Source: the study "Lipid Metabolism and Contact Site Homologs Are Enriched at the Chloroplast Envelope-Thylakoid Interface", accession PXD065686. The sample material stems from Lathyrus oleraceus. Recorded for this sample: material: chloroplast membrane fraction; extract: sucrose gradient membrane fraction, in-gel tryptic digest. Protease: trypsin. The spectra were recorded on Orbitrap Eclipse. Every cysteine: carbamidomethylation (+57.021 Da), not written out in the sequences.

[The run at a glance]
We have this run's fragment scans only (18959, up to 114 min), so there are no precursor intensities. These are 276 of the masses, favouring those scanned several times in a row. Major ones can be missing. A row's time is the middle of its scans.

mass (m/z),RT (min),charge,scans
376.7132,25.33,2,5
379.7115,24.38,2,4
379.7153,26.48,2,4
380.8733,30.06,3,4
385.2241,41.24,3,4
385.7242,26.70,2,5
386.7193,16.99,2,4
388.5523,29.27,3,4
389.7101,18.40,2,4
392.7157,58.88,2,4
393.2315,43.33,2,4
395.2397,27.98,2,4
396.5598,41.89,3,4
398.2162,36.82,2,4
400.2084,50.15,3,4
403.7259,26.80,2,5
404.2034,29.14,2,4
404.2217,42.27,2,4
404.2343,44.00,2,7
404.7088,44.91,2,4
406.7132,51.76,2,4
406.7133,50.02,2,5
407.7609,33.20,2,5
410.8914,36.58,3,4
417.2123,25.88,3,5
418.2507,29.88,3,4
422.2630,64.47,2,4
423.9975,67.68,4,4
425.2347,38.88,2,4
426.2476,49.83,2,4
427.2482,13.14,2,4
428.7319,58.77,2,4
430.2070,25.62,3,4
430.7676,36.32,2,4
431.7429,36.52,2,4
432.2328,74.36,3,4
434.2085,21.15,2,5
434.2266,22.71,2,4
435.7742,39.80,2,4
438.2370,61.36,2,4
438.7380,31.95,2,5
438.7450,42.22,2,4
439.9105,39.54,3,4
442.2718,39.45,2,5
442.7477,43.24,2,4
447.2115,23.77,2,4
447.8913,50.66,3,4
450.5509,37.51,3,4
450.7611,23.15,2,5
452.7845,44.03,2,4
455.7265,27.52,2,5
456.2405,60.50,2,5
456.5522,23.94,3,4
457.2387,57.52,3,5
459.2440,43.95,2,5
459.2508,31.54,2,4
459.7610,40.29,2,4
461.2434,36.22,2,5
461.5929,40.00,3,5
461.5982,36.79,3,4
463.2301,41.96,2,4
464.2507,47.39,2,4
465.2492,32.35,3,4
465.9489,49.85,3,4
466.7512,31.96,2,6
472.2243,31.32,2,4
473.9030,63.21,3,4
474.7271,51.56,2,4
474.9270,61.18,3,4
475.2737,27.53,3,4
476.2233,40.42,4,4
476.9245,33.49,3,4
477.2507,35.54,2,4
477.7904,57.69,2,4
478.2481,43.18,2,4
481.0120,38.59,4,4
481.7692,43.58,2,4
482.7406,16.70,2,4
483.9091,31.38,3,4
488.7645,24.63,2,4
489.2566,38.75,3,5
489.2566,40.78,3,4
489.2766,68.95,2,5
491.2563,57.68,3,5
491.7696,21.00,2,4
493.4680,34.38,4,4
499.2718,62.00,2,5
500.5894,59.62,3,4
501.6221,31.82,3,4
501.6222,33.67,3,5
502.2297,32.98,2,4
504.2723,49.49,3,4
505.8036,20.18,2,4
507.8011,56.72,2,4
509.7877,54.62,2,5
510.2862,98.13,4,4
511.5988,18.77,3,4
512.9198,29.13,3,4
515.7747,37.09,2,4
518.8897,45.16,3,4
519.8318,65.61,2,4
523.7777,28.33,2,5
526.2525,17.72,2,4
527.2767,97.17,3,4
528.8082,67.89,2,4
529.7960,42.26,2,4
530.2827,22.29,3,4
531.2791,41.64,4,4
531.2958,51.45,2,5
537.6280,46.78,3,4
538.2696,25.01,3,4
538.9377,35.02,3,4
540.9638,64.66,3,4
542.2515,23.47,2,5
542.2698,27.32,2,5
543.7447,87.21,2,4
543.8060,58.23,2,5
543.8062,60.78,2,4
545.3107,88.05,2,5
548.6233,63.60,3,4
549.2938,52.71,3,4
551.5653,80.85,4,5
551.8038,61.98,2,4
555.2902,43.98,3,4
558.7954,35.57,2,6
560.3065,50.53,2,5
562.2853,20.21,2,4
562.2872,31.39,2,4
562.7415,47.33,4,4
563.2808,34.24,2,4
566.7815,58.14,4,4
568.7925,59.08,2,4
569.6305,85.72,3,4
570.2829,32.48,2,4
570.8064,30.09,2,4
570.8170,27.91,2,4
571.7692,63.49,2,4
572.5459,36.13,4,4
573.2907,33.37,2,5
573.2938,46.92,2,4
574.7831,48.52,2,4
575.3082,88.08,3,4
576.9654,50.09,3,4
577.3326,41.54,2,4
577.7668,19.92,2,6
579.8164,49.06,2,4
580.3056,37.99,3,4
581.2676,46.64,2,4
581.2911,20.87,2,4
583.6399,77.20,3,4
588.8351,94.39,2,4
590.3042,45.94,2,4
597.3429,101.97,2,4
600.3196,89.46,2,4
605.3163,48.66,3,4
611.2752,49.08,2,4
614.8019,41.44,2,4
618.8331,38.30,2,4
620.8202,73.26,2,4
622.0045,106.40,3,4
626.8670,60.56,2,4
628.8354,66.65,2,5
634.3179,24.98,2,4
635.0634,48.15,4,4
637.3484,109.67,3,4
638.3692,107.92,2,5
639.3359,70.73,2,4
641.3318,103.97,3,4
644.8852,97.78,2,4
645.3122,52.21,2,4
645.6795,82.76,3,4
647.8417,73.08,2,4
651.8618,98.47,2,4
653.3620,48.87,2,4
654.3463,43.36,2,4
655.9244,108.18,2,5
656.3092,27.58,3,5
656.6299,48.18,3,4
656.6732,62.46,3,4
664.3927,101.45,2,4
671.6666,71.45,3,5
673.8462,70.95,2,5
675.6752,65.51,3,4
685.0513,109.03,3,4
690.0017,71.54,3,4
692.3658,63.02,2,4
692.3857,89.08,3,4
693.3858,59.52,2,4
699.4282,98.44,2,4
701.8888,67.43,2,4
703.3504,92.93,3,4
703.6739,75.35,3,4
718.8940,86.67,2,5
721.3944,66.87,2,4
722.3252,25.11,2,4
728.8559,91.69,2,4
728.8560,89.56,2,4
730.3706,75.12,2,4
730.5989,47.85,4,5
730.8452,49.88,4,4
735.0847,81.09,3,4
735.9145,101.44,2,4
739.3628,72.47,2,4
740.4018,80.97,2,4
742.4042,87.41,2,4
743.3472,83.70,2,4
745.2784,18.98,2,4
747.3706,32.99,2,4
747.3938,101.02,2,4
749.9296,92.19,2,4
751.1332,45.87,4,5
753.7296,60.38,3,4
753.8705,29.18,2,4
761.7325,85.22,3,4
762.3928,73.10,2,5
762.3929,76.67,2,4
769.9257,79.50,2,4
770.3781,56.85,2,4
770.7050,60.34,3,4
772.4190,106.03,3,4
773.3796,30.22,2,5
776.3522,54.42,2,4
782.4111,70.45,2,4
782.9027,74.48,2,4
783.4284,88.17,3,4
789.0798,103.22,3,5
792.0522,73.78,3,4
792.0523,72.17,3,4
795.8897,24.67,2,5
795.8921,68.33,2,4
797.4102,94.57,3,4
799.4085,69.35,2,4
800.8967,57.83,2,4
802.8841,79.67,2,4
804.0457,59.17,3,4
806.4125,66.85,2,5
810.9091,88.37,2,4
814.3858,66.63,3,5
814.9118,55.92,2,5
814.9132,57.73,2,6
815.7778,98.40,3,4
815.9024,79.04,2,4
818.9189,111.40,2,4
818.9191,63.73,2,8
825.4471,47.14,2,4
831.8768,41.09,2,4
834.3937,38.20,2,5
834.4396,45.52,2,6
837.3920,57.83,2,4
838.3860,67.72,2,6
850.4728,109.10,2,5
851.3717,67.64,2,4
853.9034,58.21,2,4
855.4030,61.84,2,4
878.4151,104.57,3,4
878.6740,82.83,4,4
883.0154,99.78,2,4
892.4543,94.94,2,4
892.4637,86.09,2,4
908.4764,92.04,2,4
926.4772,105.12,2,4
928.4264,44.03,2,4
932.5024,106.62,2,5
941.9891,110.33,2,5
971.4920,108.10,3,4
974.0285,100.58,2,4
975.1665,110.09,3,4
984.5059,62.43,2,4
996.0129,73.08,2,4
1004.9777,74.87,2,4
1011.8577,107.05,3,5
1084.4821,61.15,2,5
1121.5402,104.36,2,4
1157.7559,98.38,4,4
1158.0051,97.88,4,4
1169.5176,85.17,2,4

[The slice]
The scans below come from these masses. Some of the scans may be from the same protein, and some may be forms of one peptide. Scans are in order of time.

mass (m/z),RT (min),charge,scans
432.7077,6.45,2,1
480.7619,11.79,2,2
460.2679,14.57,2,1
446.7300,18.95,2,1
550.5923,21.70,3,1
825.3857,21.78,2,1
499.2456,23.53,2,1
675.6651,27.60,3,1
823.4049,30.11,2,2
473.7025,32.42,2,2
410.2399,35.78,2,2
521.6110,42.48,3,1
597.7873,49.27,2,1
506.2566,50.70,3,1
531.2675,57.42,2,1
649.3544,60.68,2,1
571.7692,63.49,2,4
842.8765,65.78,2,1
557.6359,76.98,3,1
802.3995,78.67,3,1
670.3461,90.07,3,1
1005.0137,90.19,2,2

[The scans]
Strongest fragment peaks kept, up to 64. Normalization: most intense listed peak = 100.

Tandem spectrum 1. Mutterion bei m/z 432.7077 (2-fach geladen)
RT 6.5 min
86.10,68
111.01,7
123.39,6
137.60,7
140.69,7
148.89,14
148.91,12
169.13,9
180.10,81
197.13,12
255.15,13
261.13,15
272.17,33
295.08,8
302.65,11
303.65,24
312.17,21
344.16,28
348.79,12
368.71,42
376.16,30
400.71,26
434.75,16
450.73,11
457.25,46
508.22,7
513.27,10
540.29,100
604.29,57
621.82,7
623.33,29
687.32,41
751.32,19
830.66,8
Identified fragments:
86.10,L/I immonium
197.13,b2-CH4SO
255.15,y2-NH3
261.13,b2
272.17,y2
302.65,y5 2+
344.16,y6-CH4SO 2+
376.16,y6 2+
400.71,parent-CH4SO 2+
457.25,y4
540.29,y5-CH4SO
604.29,y5
687.32,y6-CH4SO
751.32,y6
Best candidate: IM(ox)M(ox)GQPR - secure
From: ATP-dependent Clp protease proteolytic subunit (KIW84_074315, A0A9D4VTQ9)

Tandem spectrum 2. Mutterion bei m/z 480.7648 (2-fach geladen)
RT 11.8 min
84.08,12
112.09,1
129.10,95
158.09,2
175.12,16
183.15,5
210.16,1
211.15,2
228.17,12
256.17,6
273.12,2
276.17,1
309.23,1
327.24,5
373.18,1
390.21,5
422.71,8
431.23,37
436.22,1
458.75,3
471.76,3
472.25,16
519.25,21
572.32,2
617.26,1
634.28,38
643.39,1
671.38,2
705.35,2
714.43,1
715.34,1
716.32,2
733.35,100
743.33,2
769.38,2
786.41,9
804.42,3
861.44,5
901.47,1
Identified fragments: no ion series assigned
Best candidate: no peptide assigned
Some peaks fit a peptide that may have been co-isolated: VKVDENTR (2+), giving y1 175.12, b2 228.17, y2 276.17, b3 327.24, y3 390.21, y4 519.25, y5 634.28, y6 733.35, y7 861.44

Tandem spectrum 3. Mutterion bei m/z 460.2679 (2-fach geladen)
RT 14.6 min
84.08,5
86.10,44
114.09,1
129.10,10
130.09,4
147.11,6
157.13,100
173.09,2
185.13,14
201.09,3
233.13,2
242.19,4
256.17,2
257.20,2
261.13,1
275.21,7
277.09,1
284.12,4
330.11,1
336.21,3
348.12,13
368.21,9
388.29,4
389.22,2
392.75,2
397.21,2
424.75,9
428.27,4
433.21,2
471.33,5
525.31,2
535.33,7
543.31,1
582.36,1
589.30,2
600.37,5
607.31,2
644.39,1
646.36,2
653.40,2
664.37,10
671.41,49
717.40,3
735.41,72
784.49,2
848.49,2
Identified fragments:
84.08,K-NH3 immonium
86.10,L/I immonium
129.10,y1-H2O
130.09,y1-NH3
147.11,y1
157.13,a2
173.09,int. AE-CO
185.13,b2
201.09,int. AE
233.13,int. M(ox)L-CO
242.19,int. LK
256.17,b3
257.20,y2-H2O
261.13,int. M(ox)L
275.21,y2
277.09,int. EM(ox)
330.11,int. AEM(ox)-H2O
336.21,y6-CH4SO 2+
348.12,int. AEM(ox)
368.21,y6 2+
388.29,y3
389.22,int. M(ox)LK
392.75,y7-CH4SO 2+
424.75,y7 2+
428.27,parent-CH4SO 2+
471.33,y4-CH4SO
535.33,y4
600.37,y5-CH4SO
646.36,y5-H2O
664.37,y5
671.41,y6-CH4SO
717.40,y6-H2O
735.41,y6
784.49,y7-CH4SO
848.49,y7
Best candidate: AIAEM(ox)LKK - secure
From: Protein NLRC3 (KIW84_023345, A0A9D4YDX6)

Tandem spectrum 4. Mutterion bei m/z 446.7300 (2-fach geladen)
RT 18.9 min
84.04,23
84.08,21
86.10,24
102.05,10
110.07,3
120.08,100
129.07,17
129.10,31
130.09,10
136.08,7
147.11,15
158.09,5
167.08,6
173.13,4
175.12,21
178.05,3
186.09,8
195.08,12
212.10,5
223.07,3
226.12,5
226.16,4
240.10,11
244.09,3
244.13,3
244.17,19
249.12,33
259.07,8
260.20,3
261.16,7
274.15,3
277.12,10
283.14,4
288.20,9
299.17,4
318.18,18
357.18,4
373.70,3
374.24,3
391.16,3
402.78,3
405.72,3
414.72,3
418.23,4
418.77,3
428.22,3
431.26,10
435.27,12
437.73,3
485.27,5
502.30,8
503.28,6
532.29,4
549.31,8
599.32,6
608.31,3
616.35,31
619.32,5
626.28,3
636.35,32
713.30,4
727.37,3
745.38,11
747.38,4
Identified fragments:
84.04,E-H2O immonium
84.08,K-NH3 immonium
86.10,L/I immonium
102.05,E immonium
120.08,F immonium
129.10,y1-H2O
130.09,y1-NH3
147.11,y1
244.09,int. EN
244.13,y2-NH3
249.12,a2
261.16,y2
277.12,b2
299.17,int. NAL
318.18,y3
391.16,b3
431.26,y4
437.73,parent-H2O 2+
485.27,y5-NH3
502.30,y5
599.32,y6-NH3
727.37,y7-H2O
745.38,y7
Best candidate: FENALGNK - secure
From: DNA-binding protein PD2 (O04697)

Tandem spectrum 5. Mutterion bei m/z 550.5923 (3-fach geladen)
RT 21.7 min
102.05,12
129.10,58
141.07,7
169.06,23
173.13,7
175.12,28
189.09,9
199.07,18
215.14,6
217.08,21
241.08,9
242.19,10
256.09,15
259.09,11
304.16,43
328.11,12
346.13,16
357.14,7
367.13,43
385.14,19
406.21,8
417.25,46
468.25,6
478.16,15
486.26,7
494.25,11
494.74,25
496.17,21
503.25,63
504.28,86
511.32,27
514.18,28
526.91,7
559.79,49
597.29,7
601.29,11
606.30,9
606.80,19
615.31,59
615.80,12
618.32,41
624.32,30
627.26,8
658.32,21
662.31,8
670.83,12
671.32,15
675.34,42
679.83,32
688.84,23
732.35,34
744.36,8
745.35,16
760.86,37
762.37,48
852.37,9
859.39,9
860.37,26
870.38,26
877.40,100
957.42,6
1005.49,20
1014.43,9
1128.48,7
Identified fragments:
102.05,a1
169.06,b2-H2O
175.12,y1
189.09,int. SE-CO
199.07,int. SE-H2O
217.08,int. SE
241.08,int. EE-H2O
242.19,int. LK
256.09,b3-H2O
259.09,int. EE
304.16,y2
328.11,int. SEE-H2O
346.13,int. SEE
385.14,b4-H2O
417.25,y3
494.25,y9-H2O 2+
494.74,y9-NH3 2+
503.25,y9 2+
504.28,y4
514.18,b5-H2O
559.79,y10 2+
601.29,y5-NH3
615.31,y11-H2O 2+
615.80,y11-NH3 2+
618.32,y5
624.32,y11 2+
627.26,b6-H2O
658.32,y6-NH3
675.34,y6
679.83,y12-H2O 2+
688.84,y12 2+
732.35,y13 2+
744.36,y7-H2O
745.35,y7-NH3
760.86,y14 2+
762.37,y7
859.39,y8-H2O
860.37,y8-NH3
870.38,b8-H2O
877.40,y8
957.42,b9-H2O
1005.49,y9
1014.43,b10-H2O
1128.48,b11-H2O
Best candidate: EGSEELKDSGNSLER - secure
From: DNA-binding protein PD2 (O04697)

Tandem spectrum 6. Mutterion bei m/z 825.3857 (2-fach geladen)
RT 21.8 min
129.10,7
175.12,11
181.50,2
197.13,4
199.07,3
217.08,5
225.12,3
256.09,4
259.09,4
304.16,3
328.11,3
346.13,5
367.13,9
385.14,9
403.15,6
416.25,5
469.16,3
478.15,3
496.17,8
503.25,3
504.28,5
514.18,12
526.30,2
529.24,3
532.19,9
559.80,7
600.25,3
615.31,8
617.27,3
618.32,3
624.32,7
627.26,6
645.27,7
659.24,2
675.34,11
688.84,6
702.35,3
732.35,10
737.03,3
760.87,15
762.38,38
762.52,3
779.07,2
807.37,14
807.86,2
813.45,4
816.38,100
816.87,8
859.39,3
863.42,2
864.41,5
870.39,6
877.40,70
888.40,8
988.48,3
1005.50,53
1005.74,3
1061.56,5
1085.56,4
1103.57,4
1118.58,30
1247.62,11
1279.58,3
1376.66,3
Same neutral mass as scan 5, at another charge and at about the same time. Shared peaks include scan 5's y8, y9, y9 2+, y10 2+, y11 2+, y12 2+, y13 2+ and y14 2+.
Identified fragments:
175.12,y1
199.07,int. SE-H2O
217.08,int. SE
256.09,b3-H2O
259.09,int. EE
304.16,y2
328.11,int. SEE-H2O
346.13,int. SEE
385.14,b4-H2O
403.15,b4
503.25,y9 2+
504.28,y4
514.18,b5-H2O
532.19,b5
559.80,y10 2+
615.31,y11-H2O 2+
617.27,b12 2+
618.32,y5
624.32,y11 2+
627.26,b6-H2O
645.27,b6
675.34,y6
688.84,y12 2+
732.35,y13 2+
760.87,y14 2+
762.38,y7
816.38,parent-H2O 2+
816.87,parent-NH3 2+
859.39,y8-H2O
870.39,b8-H2O
877.40,y8
888.40,b8
988.48,y9-NH3
1005.50,y9
1118.58,y10
1247.62,y11
1376.66,y12
Best candidate: EGSEELKDSGNSLER - secure
From: DNA-binding protein PD2 (O04697)

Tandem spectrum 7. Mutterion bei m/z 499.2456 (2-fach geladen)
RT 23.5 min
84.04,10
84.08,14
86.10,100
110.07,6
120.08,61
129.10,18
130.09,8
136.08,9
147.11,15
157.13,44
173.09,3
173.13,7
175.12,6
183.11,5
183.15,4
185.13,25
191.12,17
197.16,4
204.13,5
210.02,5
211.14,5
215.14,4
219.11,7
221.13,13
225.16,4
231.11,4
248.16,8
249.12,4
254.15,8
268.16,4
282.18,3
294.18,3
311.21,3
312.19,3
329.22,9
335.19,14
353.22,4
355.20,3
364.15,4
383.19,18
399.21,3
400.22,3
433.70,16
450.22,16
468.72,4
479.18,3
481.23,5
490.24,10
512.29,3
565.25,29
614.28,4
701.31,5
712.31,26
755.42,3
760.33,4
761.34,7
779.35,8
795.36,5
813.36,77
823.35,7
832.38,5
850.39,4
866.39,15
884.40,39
Identified fragments:
84.08,K-NH3 immonium
86.10,L/I immonium
120.08,F immonium
129.10,y1-H2O
130.09,y1-NH3
147.11,y1
157.13,a2
173.09,int. AT
185.13,b2
221.13,int. TF-CO
231.11,int. TF-H2O
248.16,y2
249.12,int. TF
268.16,b3-H2O
335.19,y3
364.15,int. TFD
433.70,y8-H2O 2+
450.22,y4
479.18,int. TFDD
490.24,parent-H2O 2+
565.25,y5
712.31,y6
795.36,y7-H2O
813.36,y7
866.39,y8-H2O
884.40,y8
Best candidate: IATFDDSTK - secure
From: Peptide deformylase (KIW84_035079, A0A9D4Y5R4)

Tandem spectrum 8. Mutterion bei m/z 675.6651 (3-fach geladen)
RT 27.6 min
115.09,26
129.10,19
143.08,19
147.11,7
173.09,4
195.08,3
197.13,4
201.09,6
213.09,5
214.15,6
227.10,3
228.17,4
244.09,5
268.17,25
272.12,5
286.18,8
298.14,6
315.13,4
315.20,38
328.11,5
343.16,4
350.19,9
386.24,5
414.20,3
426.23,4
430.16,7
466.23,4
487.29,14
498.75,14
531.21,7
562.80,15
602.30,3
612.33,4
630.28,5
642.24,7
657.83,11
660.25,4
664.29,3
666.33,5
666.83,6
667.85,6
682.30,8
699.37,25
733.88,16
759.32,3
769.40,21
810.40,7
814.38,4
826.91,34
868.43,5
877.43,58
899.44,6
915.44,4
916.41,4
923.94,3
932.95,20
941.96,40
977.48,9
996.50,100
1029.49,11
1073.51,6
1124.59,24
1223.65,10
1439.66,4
Identified fragments:
115.09,a2
129.10,y1-H2O
143.08,b2
147.11,y1
173.09,int. TA
201.09,int. AE
213.09,int. PD
227.10,int. PE
228.17,int. VK
244.09,int. NE
272.12,b3
298.14,int. PEA
315.13,int. ANE
315.20,y3
343.16,int. NEV
350.19,y7 2+
386.24,y4
414.20,int. ANEV
426.23,int. KPEA
430.16,int. DANE
487.29,y5
498.75,y10 2+
562.80,y11 2+
612.33,y12 2+
667.85,y13-H2O 2+
699.37,y7
733.88,y14 2+
769.40,y15 2+
826.91,y16 2+
868.43,y17-H2O 2+
877.43,y17 2+
899.44,y9
932.95,y18-H2O 2+
941.96,y18 2+
977.48,y19 2+
996.50,y10
1029.49,b10
1124.59,y11
1223.65,y12
Best candidate: AAETDANEVKPEAPDTAPAK - secure
From: Chlorophyll synthase, chloroplastic (KIW84_034137, A0A9D5B443)

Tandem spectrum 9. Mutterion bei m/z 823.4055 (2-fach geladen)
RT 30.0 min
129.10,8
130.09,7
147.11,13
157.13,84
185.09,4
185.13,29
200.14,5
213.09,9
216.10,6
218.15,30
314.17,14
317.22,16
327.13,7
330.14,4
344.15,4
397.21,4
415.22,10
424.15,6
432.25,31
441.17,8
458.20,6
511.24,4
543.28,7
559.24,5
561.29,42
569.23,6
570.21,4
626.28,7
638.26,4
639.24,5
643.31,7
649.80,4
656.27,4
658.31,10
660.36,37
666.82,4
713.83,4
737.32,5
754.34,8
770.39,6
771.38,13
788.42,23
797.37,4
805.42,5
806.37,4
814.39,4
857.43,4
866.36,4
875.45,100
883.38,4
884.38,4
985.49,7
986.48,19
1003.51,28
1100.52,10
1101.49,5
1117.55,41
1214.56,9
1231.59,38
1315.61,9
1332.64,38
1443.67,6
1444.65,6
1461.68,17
Identified fragments:
129.10,y1-H2O
130.09,y1-NH3
147.11,y1
157.13,a2
185.13,b2
200.14,y2-H2O
216.10,int. TN
218.15,y2
314.17,b3
317.22,y3
330.14,int. TNN
344.15,int. VED
397.21,b4-H2O
415.22,b4
432.25,y4
458.20,int. TNNQ
543.28,y5-H2O
561.29,y5
626.28,b6-NH3
643.31,b6
658.31,y12-NH3 2+
660.36,y6
666.82,y12 2+
754.34,b7-NH3
788.42,y7
875.45,y8
985.49,y9-H2O
986.48,y9-NH3
1003.51,y9
1100.52,y10-NH3
1117.55,y10
1214.56,b11
1231.59,y11
1315.61,y12-NH3
1332.64,y12
1443.67,y13-H2O
1444.65,y13-NH3
1461.68,y13
Best candidate: AIETNNQSQVEDVAK - secure
From: DNA-binding protein PD2 (O04697)

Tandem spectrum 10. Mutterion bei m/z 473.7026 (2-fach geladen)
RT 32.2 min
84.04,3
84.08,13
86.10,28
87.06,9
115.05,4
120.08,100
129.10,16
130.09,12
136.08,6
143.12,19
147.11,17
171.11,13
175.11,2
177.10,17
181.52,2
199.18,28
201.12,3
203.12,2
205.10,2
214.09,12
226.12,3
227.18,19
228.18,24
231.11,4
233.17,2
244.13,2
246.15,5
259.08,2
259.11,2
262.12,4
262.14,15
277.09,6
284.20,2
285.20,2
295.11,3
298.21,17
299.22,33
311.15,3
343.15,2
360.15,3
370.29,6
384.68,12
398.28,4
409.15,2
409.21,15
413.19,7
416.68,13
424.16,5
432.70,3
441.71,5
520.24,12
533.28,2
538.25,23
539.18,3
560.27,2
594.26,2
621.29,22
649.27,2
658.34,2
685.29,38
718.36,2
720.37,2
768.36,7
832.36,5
Identified fragments:
84.04,E-H2O immonium
84.08,K-NH3 immonium
87.06,a2
115.05,b2
120.08,F immonium
129.10,y1-H2O
130.09,y1-NH3
147.11,y1
177.10,int. GF-CO
205.10,int. GF
244.13,y2-H2O
259.08,int. M(ox)E-H2O
262.12,b3
262.14,y2
277.09,int. M(ox)E
295.11,int. FM(ox)
311.15,y5-CH4SO 2+
343.15,y5 2+
384.68,y6-CH4SO 2+
409.15,b4
409.21,y3
416.68,y6 2+
424.16,int. FM(ox)E
441.71,parent-CH4SO 2+
520.24,y4-H2O
538.25,y4
539.18,int. M(ox)EFD
621.29,y5-CH4SO
685.29,y5
768.36,y6-CH4SO
832.36,y6
Best candidate: GGFM(ox)EFDK - secure
From: Large ribosomal subunit protein uL1c (RPL1, P49208)

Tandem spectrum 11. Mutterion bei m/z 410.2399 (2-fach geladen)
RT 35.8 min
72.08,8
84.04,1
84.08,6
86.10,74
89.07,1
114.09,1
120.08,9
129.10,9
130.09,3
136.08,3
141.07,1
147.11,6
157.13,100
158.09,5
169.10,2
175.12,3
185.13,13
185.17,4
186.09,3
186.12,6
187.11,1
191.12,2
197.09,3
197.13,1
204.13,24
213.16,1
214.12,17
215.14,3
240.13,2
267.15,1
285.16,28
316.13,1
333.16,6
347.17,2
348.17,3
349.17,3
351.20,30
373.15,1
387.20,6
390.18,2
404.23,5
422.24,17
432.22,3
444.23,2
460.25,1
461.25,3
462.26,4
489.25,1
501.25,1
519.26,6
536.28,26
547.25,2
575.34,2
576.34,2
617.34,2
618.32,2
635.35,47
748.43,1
Identified fragments:
72.08,V immonium
84.08,K-NH3 immonium
86.10,L/I immonium
120.08,F immonium
129.10,y1-H2O
130.09,y1-NH3
147.11,y1
157.13,a2
158.09,int. NA-CO
185.13,b2
185.17,int. IV-CO
186.09,int. NA
186.12,y2-H2O
187.11,y2-NH3
204.13,y2
213.16,int. IV
214.12,int. VN
285.16,int. VNA
333.16,int. NAF
351.20,y3
390.18,int. NAFG
404.23,y4-H2O
422.24,y4
432.22,int. VNAF
519.26,y5-NH3
536.28,y5
618.32,y6-NH3
635.35,y6
748.43,y7
Best candidate: AIVNAFGK - secure
From: DNA-binding protein PD2 (O04697)

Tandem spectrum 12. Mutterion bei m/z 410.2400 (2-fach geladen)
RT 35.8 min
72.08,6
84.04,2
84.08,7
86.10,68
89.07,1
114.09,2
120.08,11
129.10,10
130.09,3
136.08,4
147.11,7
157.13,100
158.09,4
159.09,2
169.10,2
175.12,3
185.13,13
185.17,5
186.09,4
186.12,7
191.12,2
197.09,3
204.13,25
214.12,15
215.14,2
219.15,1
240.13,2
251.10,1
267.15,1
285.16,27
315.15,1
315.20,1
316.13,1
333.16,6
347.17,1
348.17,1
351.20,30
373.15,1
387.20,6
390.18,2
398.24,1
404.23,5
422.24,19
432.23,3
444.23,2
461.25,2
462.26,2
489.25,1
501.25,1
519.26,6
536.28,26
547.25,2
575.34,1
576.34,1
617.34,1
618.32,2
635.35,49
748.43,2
Same precursor as scan 11 and at about the same time. The peaks in common include that scan's b2, y1, y2, y3, y4, y5, y6 and y7.
Identified fragments:
72.08,V immonium
84.08,K-NH3 immonium
86.10,L/I immonium
120.08,F immonium
129.10,y1-H2O
130.09,y1-NH3
147.11,y1
157.13,a2
158.09,int. NA-CO
185.13,b2
186.09,int. NA
186.12,y2-H2O
204.13,y2
214.12,int. VN
285.16,int. VNA
333.16,int. NAF
351.20,y3
390.18,int. NAFG
398.24,b4
404.23,y4-H2O
422.24,y4
432.23,int. VNAF
519.26,y5-NH3
536.28,y5
618.32,y6-NH3
635.35,y6
748.43,y7
Best candidate: AIVNAFGK - secure
From: DNA-binding protein PD2 (O04697)

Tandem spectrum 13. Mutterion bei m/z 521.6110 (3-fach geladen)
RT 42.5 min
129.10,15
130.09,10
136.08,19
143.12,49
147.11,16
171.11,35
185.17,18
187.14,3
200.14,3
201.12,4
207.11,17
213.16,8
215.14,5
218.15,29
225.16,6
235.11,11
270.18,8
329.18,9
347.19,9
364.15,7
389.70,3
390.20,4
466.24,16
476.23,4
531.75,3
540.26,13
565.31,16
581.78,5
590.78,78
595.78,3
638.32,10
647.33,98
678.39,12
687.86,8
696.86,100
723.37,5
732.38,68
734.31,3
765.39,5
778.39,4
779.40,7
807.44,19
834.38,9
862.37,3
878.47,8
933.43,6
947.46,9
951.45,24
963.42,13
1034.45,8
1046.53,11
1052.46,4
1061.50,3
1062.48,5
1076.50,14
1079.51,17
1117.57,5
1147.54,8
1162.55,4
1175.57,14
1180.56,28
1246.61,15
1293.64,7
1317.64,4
Identified fragments:
129.10,y1-H2O
130.09,y1-NH3
143.12,a2
147.11,y1
171.11,b2
185.17,int. VL-CO
187.14,int. LT-CO
200.14,y2-H2O
201.12,y2-NH3
213.16,int. VL
215.14,int. LT
218.15,y2
270.18,b3
329.18,y3-H2O
347.19,y3
476.23,y8 2+
531.75,y9-NH3 2+
540.26,y9 2+
581.78,y10-H2O 2+
590.78,y10 2+
638.32,y11-H2O 2+
647.33,y11 2+
687.86,y12-H2O 2+
696.86,y12 2+
723.37,y13-H2O 2+
732.38,y13 2+
765.39,y6
951.45,y8
1061.50,y9-H2O
1062.48,y9-NH3
1079.51,y9
1162.55,y10-H2O
1180.56,y10
1293.64,y11
Best candidate: VAVLTQGERFDEAK - secure
From: Large ribosomal subunit protein uL1c (RPL1, P49208)

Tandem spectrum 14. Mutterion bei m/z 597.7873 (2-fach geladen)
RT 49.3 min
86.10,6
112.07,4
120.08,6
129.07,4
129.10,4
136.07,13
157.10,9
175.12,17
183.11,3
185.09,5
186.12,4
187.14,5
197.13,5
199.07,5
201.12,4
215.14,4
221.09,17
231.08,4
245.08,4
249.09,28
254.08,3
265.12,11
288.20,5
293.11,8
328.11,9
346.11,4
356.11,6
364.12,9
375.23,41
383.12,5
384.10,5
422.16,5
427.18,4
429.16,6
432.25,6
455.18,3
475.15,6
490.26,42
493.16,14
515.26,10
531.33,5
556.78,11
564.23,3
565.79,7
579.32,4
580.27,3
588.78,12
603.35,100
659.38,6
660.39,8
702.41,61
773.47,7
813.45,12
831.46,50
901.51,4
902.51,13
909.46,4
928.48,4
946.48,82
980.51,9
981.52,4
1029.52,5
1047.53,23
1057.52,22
Identified fragments:
86.10,L/I immonium
175.12,y1
183.11,int. SI-H2O
185.09,b2-CH4SO
201.12,int. SI
221.09,a2
231.08,b2-H2O
245.08,int. DE
249.09,b2
288.20,y2
364.12,b3
375.23,y3
429.16,b4-CH4SO
475.15,b4-H2O
490.26,y4
493.16,b4
515.26,y9-H2O 2+
565.79,parent-CH4SO 2+
588.78,parent-H2O 2+
603.35,y5
702.41,y6
813.45,y7-H2O
831.46,y7
928.48,y8-H2O
946.48,y8
1029.52,y9-H2O
1047.53,y9
Best candidate: M(ox)TDEVLDSIR - secure
From: Peptide deformylase (KIW84_035079, A0A9D4Y5R4)
Looks chimeric with: YEELQVTVGR (2+), giving b2 293.11, b3 422.16, y4 432.25, y5 531.33, y6 659.38, y8 901.51

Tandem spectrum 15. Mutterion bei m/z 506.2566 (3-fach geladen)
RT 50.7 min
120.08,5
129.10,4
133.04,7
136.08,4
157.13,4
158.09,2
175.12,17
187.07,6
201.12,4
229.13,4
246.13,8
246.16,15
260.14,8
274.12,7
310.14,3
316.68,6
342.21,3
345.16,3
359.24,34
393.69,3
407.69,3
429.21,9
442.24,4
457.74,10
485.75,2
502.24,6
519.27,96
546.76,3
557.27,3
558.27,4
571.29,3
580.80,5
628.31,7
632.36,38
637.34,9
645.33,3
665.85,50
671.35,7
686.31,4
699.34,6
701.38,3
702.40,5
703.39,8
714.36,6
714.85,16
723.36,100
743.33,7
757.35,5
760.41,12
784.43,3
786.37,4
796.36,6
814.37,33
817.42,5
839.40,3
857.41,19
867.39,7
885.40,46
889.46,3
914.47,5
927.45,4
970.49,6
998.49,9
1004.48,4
Identified fragments:
133.04,C(cam) immonium
158.09,y1-NH3
175.12,y1
187.07,b2
229.13,y2-NH3
246.13,int. LC-CO
246.16,y2
260.14,y4 2+
274.12,int. LC
316.68,y5 2+
342.21,y3-NH3
345.16,int. ALC
359.24,y3
407.69,b8 2+
442.24,int. N(deam)GLR
502.24,y4-NH3
519.27,y4
580.80,y10 2+
628.31,b6
632.36,y5
637.34,y11 2+
665.85,y12 2+
703.39,y6
714.36,y13-H2O 2+
714.85,y13-NH3 2+
723.36,y13 2+
757.35,b7
760.41,y7
786.37,a8
796.36,b8-H2O
814.37,b8
857.41,a9
867.39,b9-H2O
885.40,b9
889.46,y8
970.49,a10
998.49,b10
1004.48,y9
Best candidate: AN(deam)GLRDEGALCLAR - secure
From: Protein NLRC3 (KIW84_023345, A0A9D4YDX6)

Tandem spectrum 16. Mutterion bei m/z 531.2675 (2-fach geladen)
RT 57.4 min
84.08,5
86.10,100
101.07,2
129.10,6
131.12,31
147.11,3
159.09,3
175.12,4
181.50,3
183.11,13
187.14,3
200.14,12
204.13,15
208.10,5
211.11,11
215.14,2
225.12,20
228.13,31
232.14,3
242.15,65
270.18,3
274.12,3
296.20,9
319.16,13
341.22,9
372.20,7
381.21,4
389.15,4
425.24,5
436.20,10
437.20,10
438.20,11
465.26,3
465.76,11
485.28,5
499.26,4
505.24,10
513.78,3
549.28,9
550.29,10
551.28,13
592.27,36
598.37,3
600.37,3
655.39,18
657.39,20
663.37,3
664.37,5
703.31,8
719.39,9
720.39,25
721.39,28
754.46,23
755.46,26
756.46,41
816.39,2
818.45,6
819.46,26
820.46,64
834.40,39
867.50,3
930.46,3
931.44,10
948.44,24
Identified fragments:
84.08,K-NH3 immonium
86.10,L/I immonium
129.10,y1-H2O
147.11,y1
159.09,W immonium
200.14,a2
204.13,y2
211.11,b2-NH3
228.13,b2
319.16,y3
341.22,b3
389.15,int. SWD
505.24,y4
592.27,y5
703.31,y6-H2O
816.39,y7-H2O
834.40,y7
948.44,y8
Best candidate: INLESWDGK - secure
From: DNA-binding protein PD2 (O04697)
Looks chimeric with: LQVGLLGM(ox)GR (2+), giving y1 175.12, y2 232.14, b2 242.15, y4 436.20, y5 549.28, y7 719.39, y8 818.45

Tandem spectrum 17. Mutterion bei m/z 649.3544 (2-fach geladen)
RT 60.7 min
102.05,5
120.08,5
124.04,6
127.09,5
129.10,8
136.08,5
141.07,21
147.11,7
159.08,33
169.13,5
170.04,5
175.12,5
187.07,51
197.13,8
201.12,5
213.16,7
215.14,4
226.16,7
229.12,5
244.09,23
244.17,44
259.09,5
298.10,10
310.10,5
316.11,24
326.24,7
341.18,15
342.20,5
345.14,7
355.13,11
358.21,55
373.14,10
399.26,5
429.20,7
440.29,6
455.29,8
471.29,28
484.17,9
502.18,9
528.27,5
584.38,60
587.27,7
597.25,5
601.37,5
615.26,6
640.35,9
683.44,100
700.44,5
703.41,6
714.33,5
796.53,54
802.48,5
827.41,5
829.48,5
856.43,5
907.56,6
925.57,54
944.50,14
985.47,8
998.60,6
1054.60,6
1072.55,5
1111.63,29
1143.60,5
Identified fragments:
102.05,E immonium
129.10,y1-H2O
147.11,y1
159.08,a2
187.07,b2
213.16,int. IV
226.16,y2-H2O
244.09,b3
244.17,y2
259.09,int. EE
298.10,int. EGE-H2O
316.11,int. EGE
326.24,int. IVL
341.18,y3-NH3
342.20,int. EIV
345.14,a4
355.13,b4-H2O
358.21,y3
373.14,b4
429.20,int. GEEI
440.29,int. VLIN
455.29,int. EIVL
471.29,y4
484.17,b5-H2O
502.18,b5
584.38,y5
587.27,a6
597.25,b6-H2O
615.26,b6
640.35,parent-H2O 2+
683.44,y6
714.33,b7
796.53,y7
827.41,b8
907.56,y8-H2O
925.57,y8
1111.63,y10
Best candidate: GEGEEIVLINPK - secure
From: Peptide deformylase (KIW84_035079, A0A9D4Y5R4)
Looks chimeric with: GPAQDEVIAELR (2+), giving y1 175.12, y5 601.37, y6 700.44, y7 829.48, y8 944.50, y10 1143.60

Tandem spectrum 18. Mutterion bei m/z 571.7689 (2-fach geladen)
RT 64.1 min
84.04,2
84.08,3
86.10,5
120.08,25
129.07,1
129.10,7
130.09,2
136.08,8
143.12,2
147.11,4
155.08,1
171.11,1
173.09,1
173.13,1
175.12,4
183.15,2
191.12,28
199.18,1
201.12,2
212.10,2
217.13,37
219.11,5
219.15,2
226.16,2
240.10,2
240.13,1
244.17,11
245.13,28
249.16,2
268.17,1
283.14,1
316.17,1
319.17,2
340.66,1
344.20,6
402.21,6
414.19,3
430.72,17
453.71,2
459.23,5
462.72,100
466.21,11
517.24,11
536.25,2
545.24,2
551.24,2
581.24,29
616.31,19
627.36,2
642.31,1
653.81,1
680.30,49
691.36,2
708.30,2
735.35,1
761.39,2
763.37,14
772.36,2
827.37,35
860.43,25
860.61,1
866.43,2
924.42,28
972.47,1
Identified fragments:
120.08,F immonium
175.12,y1
191.12,a2
217.13,int. FP-CO
219.11,b2
245.13,int. FP
316.17,b3
319.17,y3
340.66,y6 2+
344.20,int. PFV
402.21,y4-CH4SO
414.19,y7 2+
430.72,y8-CH4SO 2+
453.71,y8-H2O 2+
459.23,int. PFVD
462.72,y8 2+
466.21,y4
517.24,y5-CH4SO
536.25,y9 2+
581.24,y5
616.31,y6-CH4SO
680.30,y6
763.37,y7-CH4SO
827.37,y7
860.43,y8-CH4SO
924.42,y8
Best candidate: AFPFVDM(ox)SGR - secure
From: Protein NLRC3 (KIW84_023345, A0A9D4YDX6)

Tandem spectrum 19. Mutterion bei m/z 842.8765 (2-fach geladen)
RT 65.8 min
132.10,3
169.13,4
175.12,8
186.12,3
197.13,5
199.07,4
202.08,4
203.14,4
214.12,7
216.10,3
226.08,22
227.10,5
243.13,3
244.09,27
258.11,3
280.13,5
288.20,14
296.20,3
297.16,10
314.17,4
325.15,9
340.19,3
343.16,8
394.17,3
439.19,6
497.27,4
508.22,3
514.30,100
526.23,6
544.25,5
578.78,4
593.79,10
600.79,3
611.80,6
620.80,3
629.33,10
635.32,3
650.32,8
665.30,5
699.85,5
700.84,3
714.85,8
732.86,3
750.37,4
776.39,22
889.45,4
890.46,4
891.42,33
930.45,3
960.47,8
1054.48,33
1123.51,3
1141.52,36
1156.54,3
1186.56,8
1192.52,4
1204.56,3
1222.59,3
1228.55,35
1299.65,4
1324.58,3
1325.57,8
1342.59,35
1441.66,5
Identified fragments:
175.12,y1
186.12,int. NV-CO
202.08,int. NS
214.12,int. NV
216.10,a2
226.08,b2-H2O
227.10,int. PE
243.13,int. EL
244.09,b2
288.20,y2
325.15,b3-H2O
340.19,int. PEL
343.16,b3
439.19,b4-H2O
497.27,y4-NH3
514.30,y4
526.23,b5-H2O
629.33,y5
776.39,y6
891.42,y7
1054.48,y8
1123.51,y9-H2O
1141.52,y9
1228.55,y10
1324.58,y11-H2O
1325.57,y11-NH3
1342.59,y11
1441.66,y12
Best candidate: ENVNSSYDFDPELR - secure
From: Uncharacterized protein (KIW84_070013, A0A9D4VEK6)

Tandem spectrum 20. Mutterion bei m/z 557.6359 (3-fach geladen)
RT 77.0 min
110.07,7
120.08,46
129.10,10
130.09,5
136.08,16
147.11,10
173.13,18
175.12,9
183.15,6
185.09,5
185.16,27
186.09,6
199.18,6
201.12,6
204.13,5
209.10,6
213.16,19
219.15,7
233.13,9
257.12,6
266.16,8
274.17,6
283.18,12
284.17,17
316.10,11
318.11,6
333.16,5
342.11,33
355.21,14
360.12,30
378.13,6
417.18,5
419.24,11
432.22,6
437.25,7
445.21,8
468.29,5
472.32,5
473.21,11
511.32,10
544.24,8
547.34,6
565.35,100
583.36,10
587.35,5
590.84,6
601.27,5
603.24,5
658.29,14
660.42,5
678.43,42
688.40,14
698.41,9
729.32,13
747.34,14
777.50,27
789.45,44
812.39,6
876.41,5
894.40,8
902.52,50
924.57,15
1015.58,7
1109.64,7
Identified fragments:
110.07,H immonium
120.08,F immonium
129.10,y1-H2O
130.09,y1-NH3
147.11,y1
185.16,int. VL-CO
186.09,int. AGG
209.10,int. AH
213.16,int. VL
257.12,int. AGGA
266.16,y2-H2O
283.18,y5 2+
284.17,y2
333.16,int. GGAF
355.21,y3
360.12,b3-H2O
378.13,b3
419.24,int. PLAH
468.29,y4
473.21,b4-H2O
544.24,b5-H2O
565.35,y5
590.84,y12 2+
658.29,b7-H2O
678.43,y6
729.32,b8-H2O
747.34,b8
777.50,y7
894.40,b9
924.57,y8
1109.64,y11
Best candidate: ETM(ox)IAGGAFVLPLAHK - secure
From: 1-deoxy-D-xylulose-5-phosphate reductoisomerase (KIW84_046107, A0A9D4XM75)

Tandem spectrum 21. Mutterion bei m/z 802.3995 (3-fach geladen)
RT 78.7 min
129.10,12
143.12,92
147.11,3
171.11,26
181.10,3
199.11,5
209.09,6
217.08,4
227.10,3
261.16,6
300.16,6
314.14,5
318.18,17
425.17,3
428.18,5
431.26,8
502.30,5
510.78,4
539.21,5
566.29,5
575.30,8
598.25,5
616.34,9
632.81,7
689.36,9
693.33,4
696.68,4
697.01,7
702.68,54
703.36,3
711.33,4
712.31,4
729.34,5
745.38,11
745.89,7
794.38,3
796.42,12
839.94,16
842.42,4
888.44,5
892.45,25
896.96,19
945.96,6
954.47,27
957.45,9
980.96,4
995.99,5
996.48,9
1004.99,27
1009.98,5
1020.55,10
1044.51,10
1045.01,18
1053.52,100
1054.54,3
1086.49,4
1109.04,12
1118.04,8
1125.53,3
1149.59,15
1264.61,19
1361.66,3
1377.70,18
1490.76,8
Compared with scan 4, this peptide measures about 1512.73 Da heavier. Shared peaks include that scan's y1, y2, y3, y4, y5 and y7.
Identified fragments:
129.10,y1-H2O
143.12,a2
147.11,y1
171.11,b2
181.10,int. PT-H2O
199.11,int. PT
209.09,int. EP-H2O
217.08,int. TD
227.10,int. EP
261.16,y2
300.16,b3
314.14,int. PTD
318.18,y3
428.18,int. PTDN
431.26,y4
502.30,y5
510.78,y9 2+
566.29,y10-H2O 2+
575.30,y10 2+
616.34,y6
632.81,y11 2+
689.36,y12 2+
702.68,y19 3+
745.38,y7
745.89,y13 2+
796.42,y14 2+
839.94,y15 2+
888.44,y16-NH3 2+
892.45,y8
896.96,y16 2+
945.96,y17-NH3 2+
954.47,y17 2+
995.99,y18-H2O 2+
996.48,y18-NH3 2+
1004.99,y18 2+
1020.55,y9
1044.51,b19 2+
1045.01,y19-NH3 2+
1053.52,y19 2+
1109.04,y20-H2O 2+
1118.04,y20 2+
1149.59,y10
1264.61,y11
1377.70,y12
Best candidate: GIEPTDNSTLLDEKFENALGNK - secure
From: DNA-binding protein PD2 (O04697)

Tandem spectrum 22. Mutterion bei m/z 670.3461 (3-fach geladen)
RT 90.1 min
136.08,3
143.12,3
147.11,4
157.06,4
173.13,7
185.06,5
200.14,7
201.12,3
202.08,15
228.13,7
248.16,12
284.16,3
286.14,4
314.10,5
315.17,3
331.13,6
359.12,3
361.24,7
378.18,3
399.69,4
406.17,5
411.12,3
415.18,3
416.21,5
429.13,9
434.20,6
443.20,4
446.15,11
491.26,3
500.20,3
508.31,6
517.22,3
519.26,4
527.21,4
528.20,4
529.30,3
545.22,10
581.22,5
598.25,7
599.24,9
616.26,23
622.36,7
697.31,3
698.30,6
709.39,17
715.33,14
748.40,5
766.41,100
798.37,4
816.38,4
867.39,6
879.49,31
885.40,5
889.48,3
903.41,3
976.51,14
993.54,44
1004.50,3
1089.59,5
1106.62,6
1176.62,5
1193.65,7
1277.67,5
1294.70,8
Identified fragments:
147.11,y1
173.13,int. VT-CO
185.06,b2-NH3
200.14,int. LN-CO
201.12,int. VT
202.08,b2
228.13,int. LN
248.16,y2
286.14,int. DVA
314.10,b3-NH3
315.17,int. SLN
331.13,b3
359.12,int. NED
361.24,y3
406.17,int. GSNF
415.18,int. EDVA
416.21,int. TSLN
429.13,b4-NH3
446.15,b4
508.31,y4
517.22,a5
527.21,b5-H2O
528.20,b5-NH3
545.22,b5
598.25,b6-H2O
599.24,b6-NH3
616.26,b6
622.36,y5
697.31,b7-H2O
698.30,b7-NH3
709.39,y6
715.33,b7
748.40,y7-H2O
766.41,y7
798.37,b8-H2O
816.38,b8
879.49,y8
885.40,b9-H2O
903.41,b9
976.51,y9-NH3
993.54,y9
1089.59,y10-NH3
1106.62,y10
1176.62,y11-NH3
1193.65,y11
1277.67,y12-NH3
1294.70,y12
Best candidate: SNEDVAVTSLNLGSNFLTK - secure
From: Protein NLRC3 (KIW84_023345, A0A9D4YDX6)

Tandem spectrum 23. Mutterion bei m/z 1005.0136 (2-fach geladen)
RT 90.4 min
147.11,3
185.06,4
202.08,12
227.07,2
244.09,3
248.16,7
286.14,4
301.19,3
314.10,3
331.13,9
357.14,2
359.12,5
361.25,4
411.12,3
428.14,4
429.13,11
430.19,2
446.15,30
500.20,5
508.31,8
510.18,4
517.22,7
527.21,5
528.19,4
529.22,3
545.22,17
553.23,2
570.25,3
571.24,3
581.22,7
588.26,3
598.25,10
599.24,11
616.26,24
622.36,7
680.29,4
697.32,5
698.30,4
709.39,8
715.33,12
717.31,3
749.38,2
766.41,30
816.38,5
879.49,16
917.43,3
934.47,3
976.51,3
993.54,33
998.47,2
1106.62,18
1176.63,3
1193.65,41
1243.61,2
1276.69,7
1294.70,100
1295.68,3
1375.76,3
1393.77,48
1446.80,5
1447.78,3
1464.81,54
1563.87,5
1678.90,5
Same neutral mass as scan 22, in a different charge state and at about the same time. Shared peaks include that scan's y5, y6, y7, y8, y9, y10, y11 and y12.
Identified fragments:
147.11,y1
185.06,b2-NH3
202.08,b2
244.09,int. NE
248.16,y2
286.14,int. DVA
314.10,b3-NH3
331.13,b3
359.12,int. NED
361.25,y3
428.14,b4-H2O
429.13,b4-NH3
446.15,b4
508.31,y4
517.22,a5
527.21,b5-H2O
528.19,b5-NH3
545.22,b5
588.26,a6
598.25,b6-H2O
599.24,b6-NH3
616.26,b6
622.36,y5
697.32,b7-H2O
698.30,b7-NH3
709.39,y6
715.33,b7
749.38,y7-NH3
766.41,y7
816.38,b8
879.49,y8
976.51,y9-NH3
993.54,y9
998.47,b10-H2O
1106.62,y10
1176.63,y11-NH3
1193.65,y11
1276.69,y12-H2O
1294.70,y12
1375.76,y13-H2O
1393.77,y13
1446.80,y14-H2O
1447.78,y14-NH3
1464.81,y14
1563.87,y15
1678.90,y16
Best candidate: SNEDVAVTSLNLGSNFLTK - secure
From: Protein NLRC3 (KIW84_023345, A0A9D4YDX6)

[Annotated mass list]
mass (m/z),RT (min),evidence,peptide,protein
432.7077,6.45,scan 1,IM(ox)M(ox)GQPR,ATP-dependent Clp protease proteolytic subunit (A0A9D4VTQ9)
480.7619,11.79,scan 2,not assigned,-
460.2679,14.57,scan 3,AIAEM(ox)LKK,Protein NLRC3 (A0A9D4YDX6)
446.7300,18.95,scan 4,FENALGNK,DNA-binding protein PD2 (O04697)
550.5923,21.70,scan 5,EGSEELKDSGNSLER,DNA-binding protein PD2 (O04697)
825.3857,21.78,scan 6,EGSEELKDSGNSLER,DNA-binding protein PD2 (O04697)
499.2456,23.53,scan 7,IATFDDSTK,Peptide deformylase (A0A9D4Y5R4)
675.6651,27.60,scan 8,AAETDANEVKPEAPDTAPAK,"Chlorophyll synthase, chloroplastic (A0A9D5B443)"
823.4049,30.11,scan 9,AIETNNQSQVEDVAK,DNA-binding protein PD2 (O04697)
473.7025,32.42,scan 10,GGFM(ox)EFDK,RPL1
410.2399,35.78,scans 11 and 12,AIVNAFGK,DNA-binding protein PD2 (O04697)
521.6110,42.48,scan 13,VAVLTQGERFDEAK,RPL1
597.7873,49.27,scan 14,M(ox)TDEVLDSIR,Peptide deformylase (A0A9D4Y5R4)
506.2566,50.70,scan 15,AN(deam)GLRDEGALCLAR,Protein NLRC3 (A0A9D4YDX6)
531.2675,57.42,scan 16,INLESWDGK,DNA-binding protein PD2 (O04697)
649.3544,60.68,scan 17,GEGEEIVLINPK,Peptide deformylase (A0A9D4Y5R4)
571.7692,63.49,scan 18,AFPFVDM(ox)SGR,Protein NLRC3 (A0A9D4YDX6)
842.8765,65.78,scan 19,ENVNSSYDFDPELR,Uncharacterized protein (A0A9D4VEK6)
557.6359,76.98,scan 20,ETM(ox)IAGGAFVLPLAHK,1-deoxy-D-xylulose-5-phosphate reductoisomerase (A0A9D4XM75)
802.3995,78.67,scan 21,GIEPTDNSTLLDEKFENALGNK,DNA-binding protein PD2 (O04697)
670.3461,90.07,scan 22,SNEDVAVTSLNLGSNFLTK,Protein NLRC3 (A0A9D4YDX6)
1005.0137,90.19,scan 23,SNEDVAVTSLNLGSNFLTK,Protein NLRC3 (A0A9D4YDX6)

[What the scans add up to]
- Scans 3, 15, 18, 22 and 23: 4 peptides of Protein NLRC3 (KIW84_023345, A0A9D4YDX6). These scans cover residues 175-184, 277-284, 520-533 and 566-584 of its 609 residues.
- Scans 4, 5, 6, 9, 11, 12, 16 and 21: 6 peptides of DNA-binding protein PD2 (O04697). These scans cover residues 439-453, 470-491, 522-536, 576-584 and 602-609 of its 632 residues.
- Scans 7, 14 and 17: 3 peptides of Peptide deformylase (KIW84_035079, A0A9D4Y5R4). These scans cover residues 84-92, 131-142 and 213-222 of its 263 residues.
- Scans 10 and 13: 2 peptides of Large ribosomal subunit protein uL1c (RPL1, P49208). These scans cover residues 127-140 and 158-165 of its 208 residues.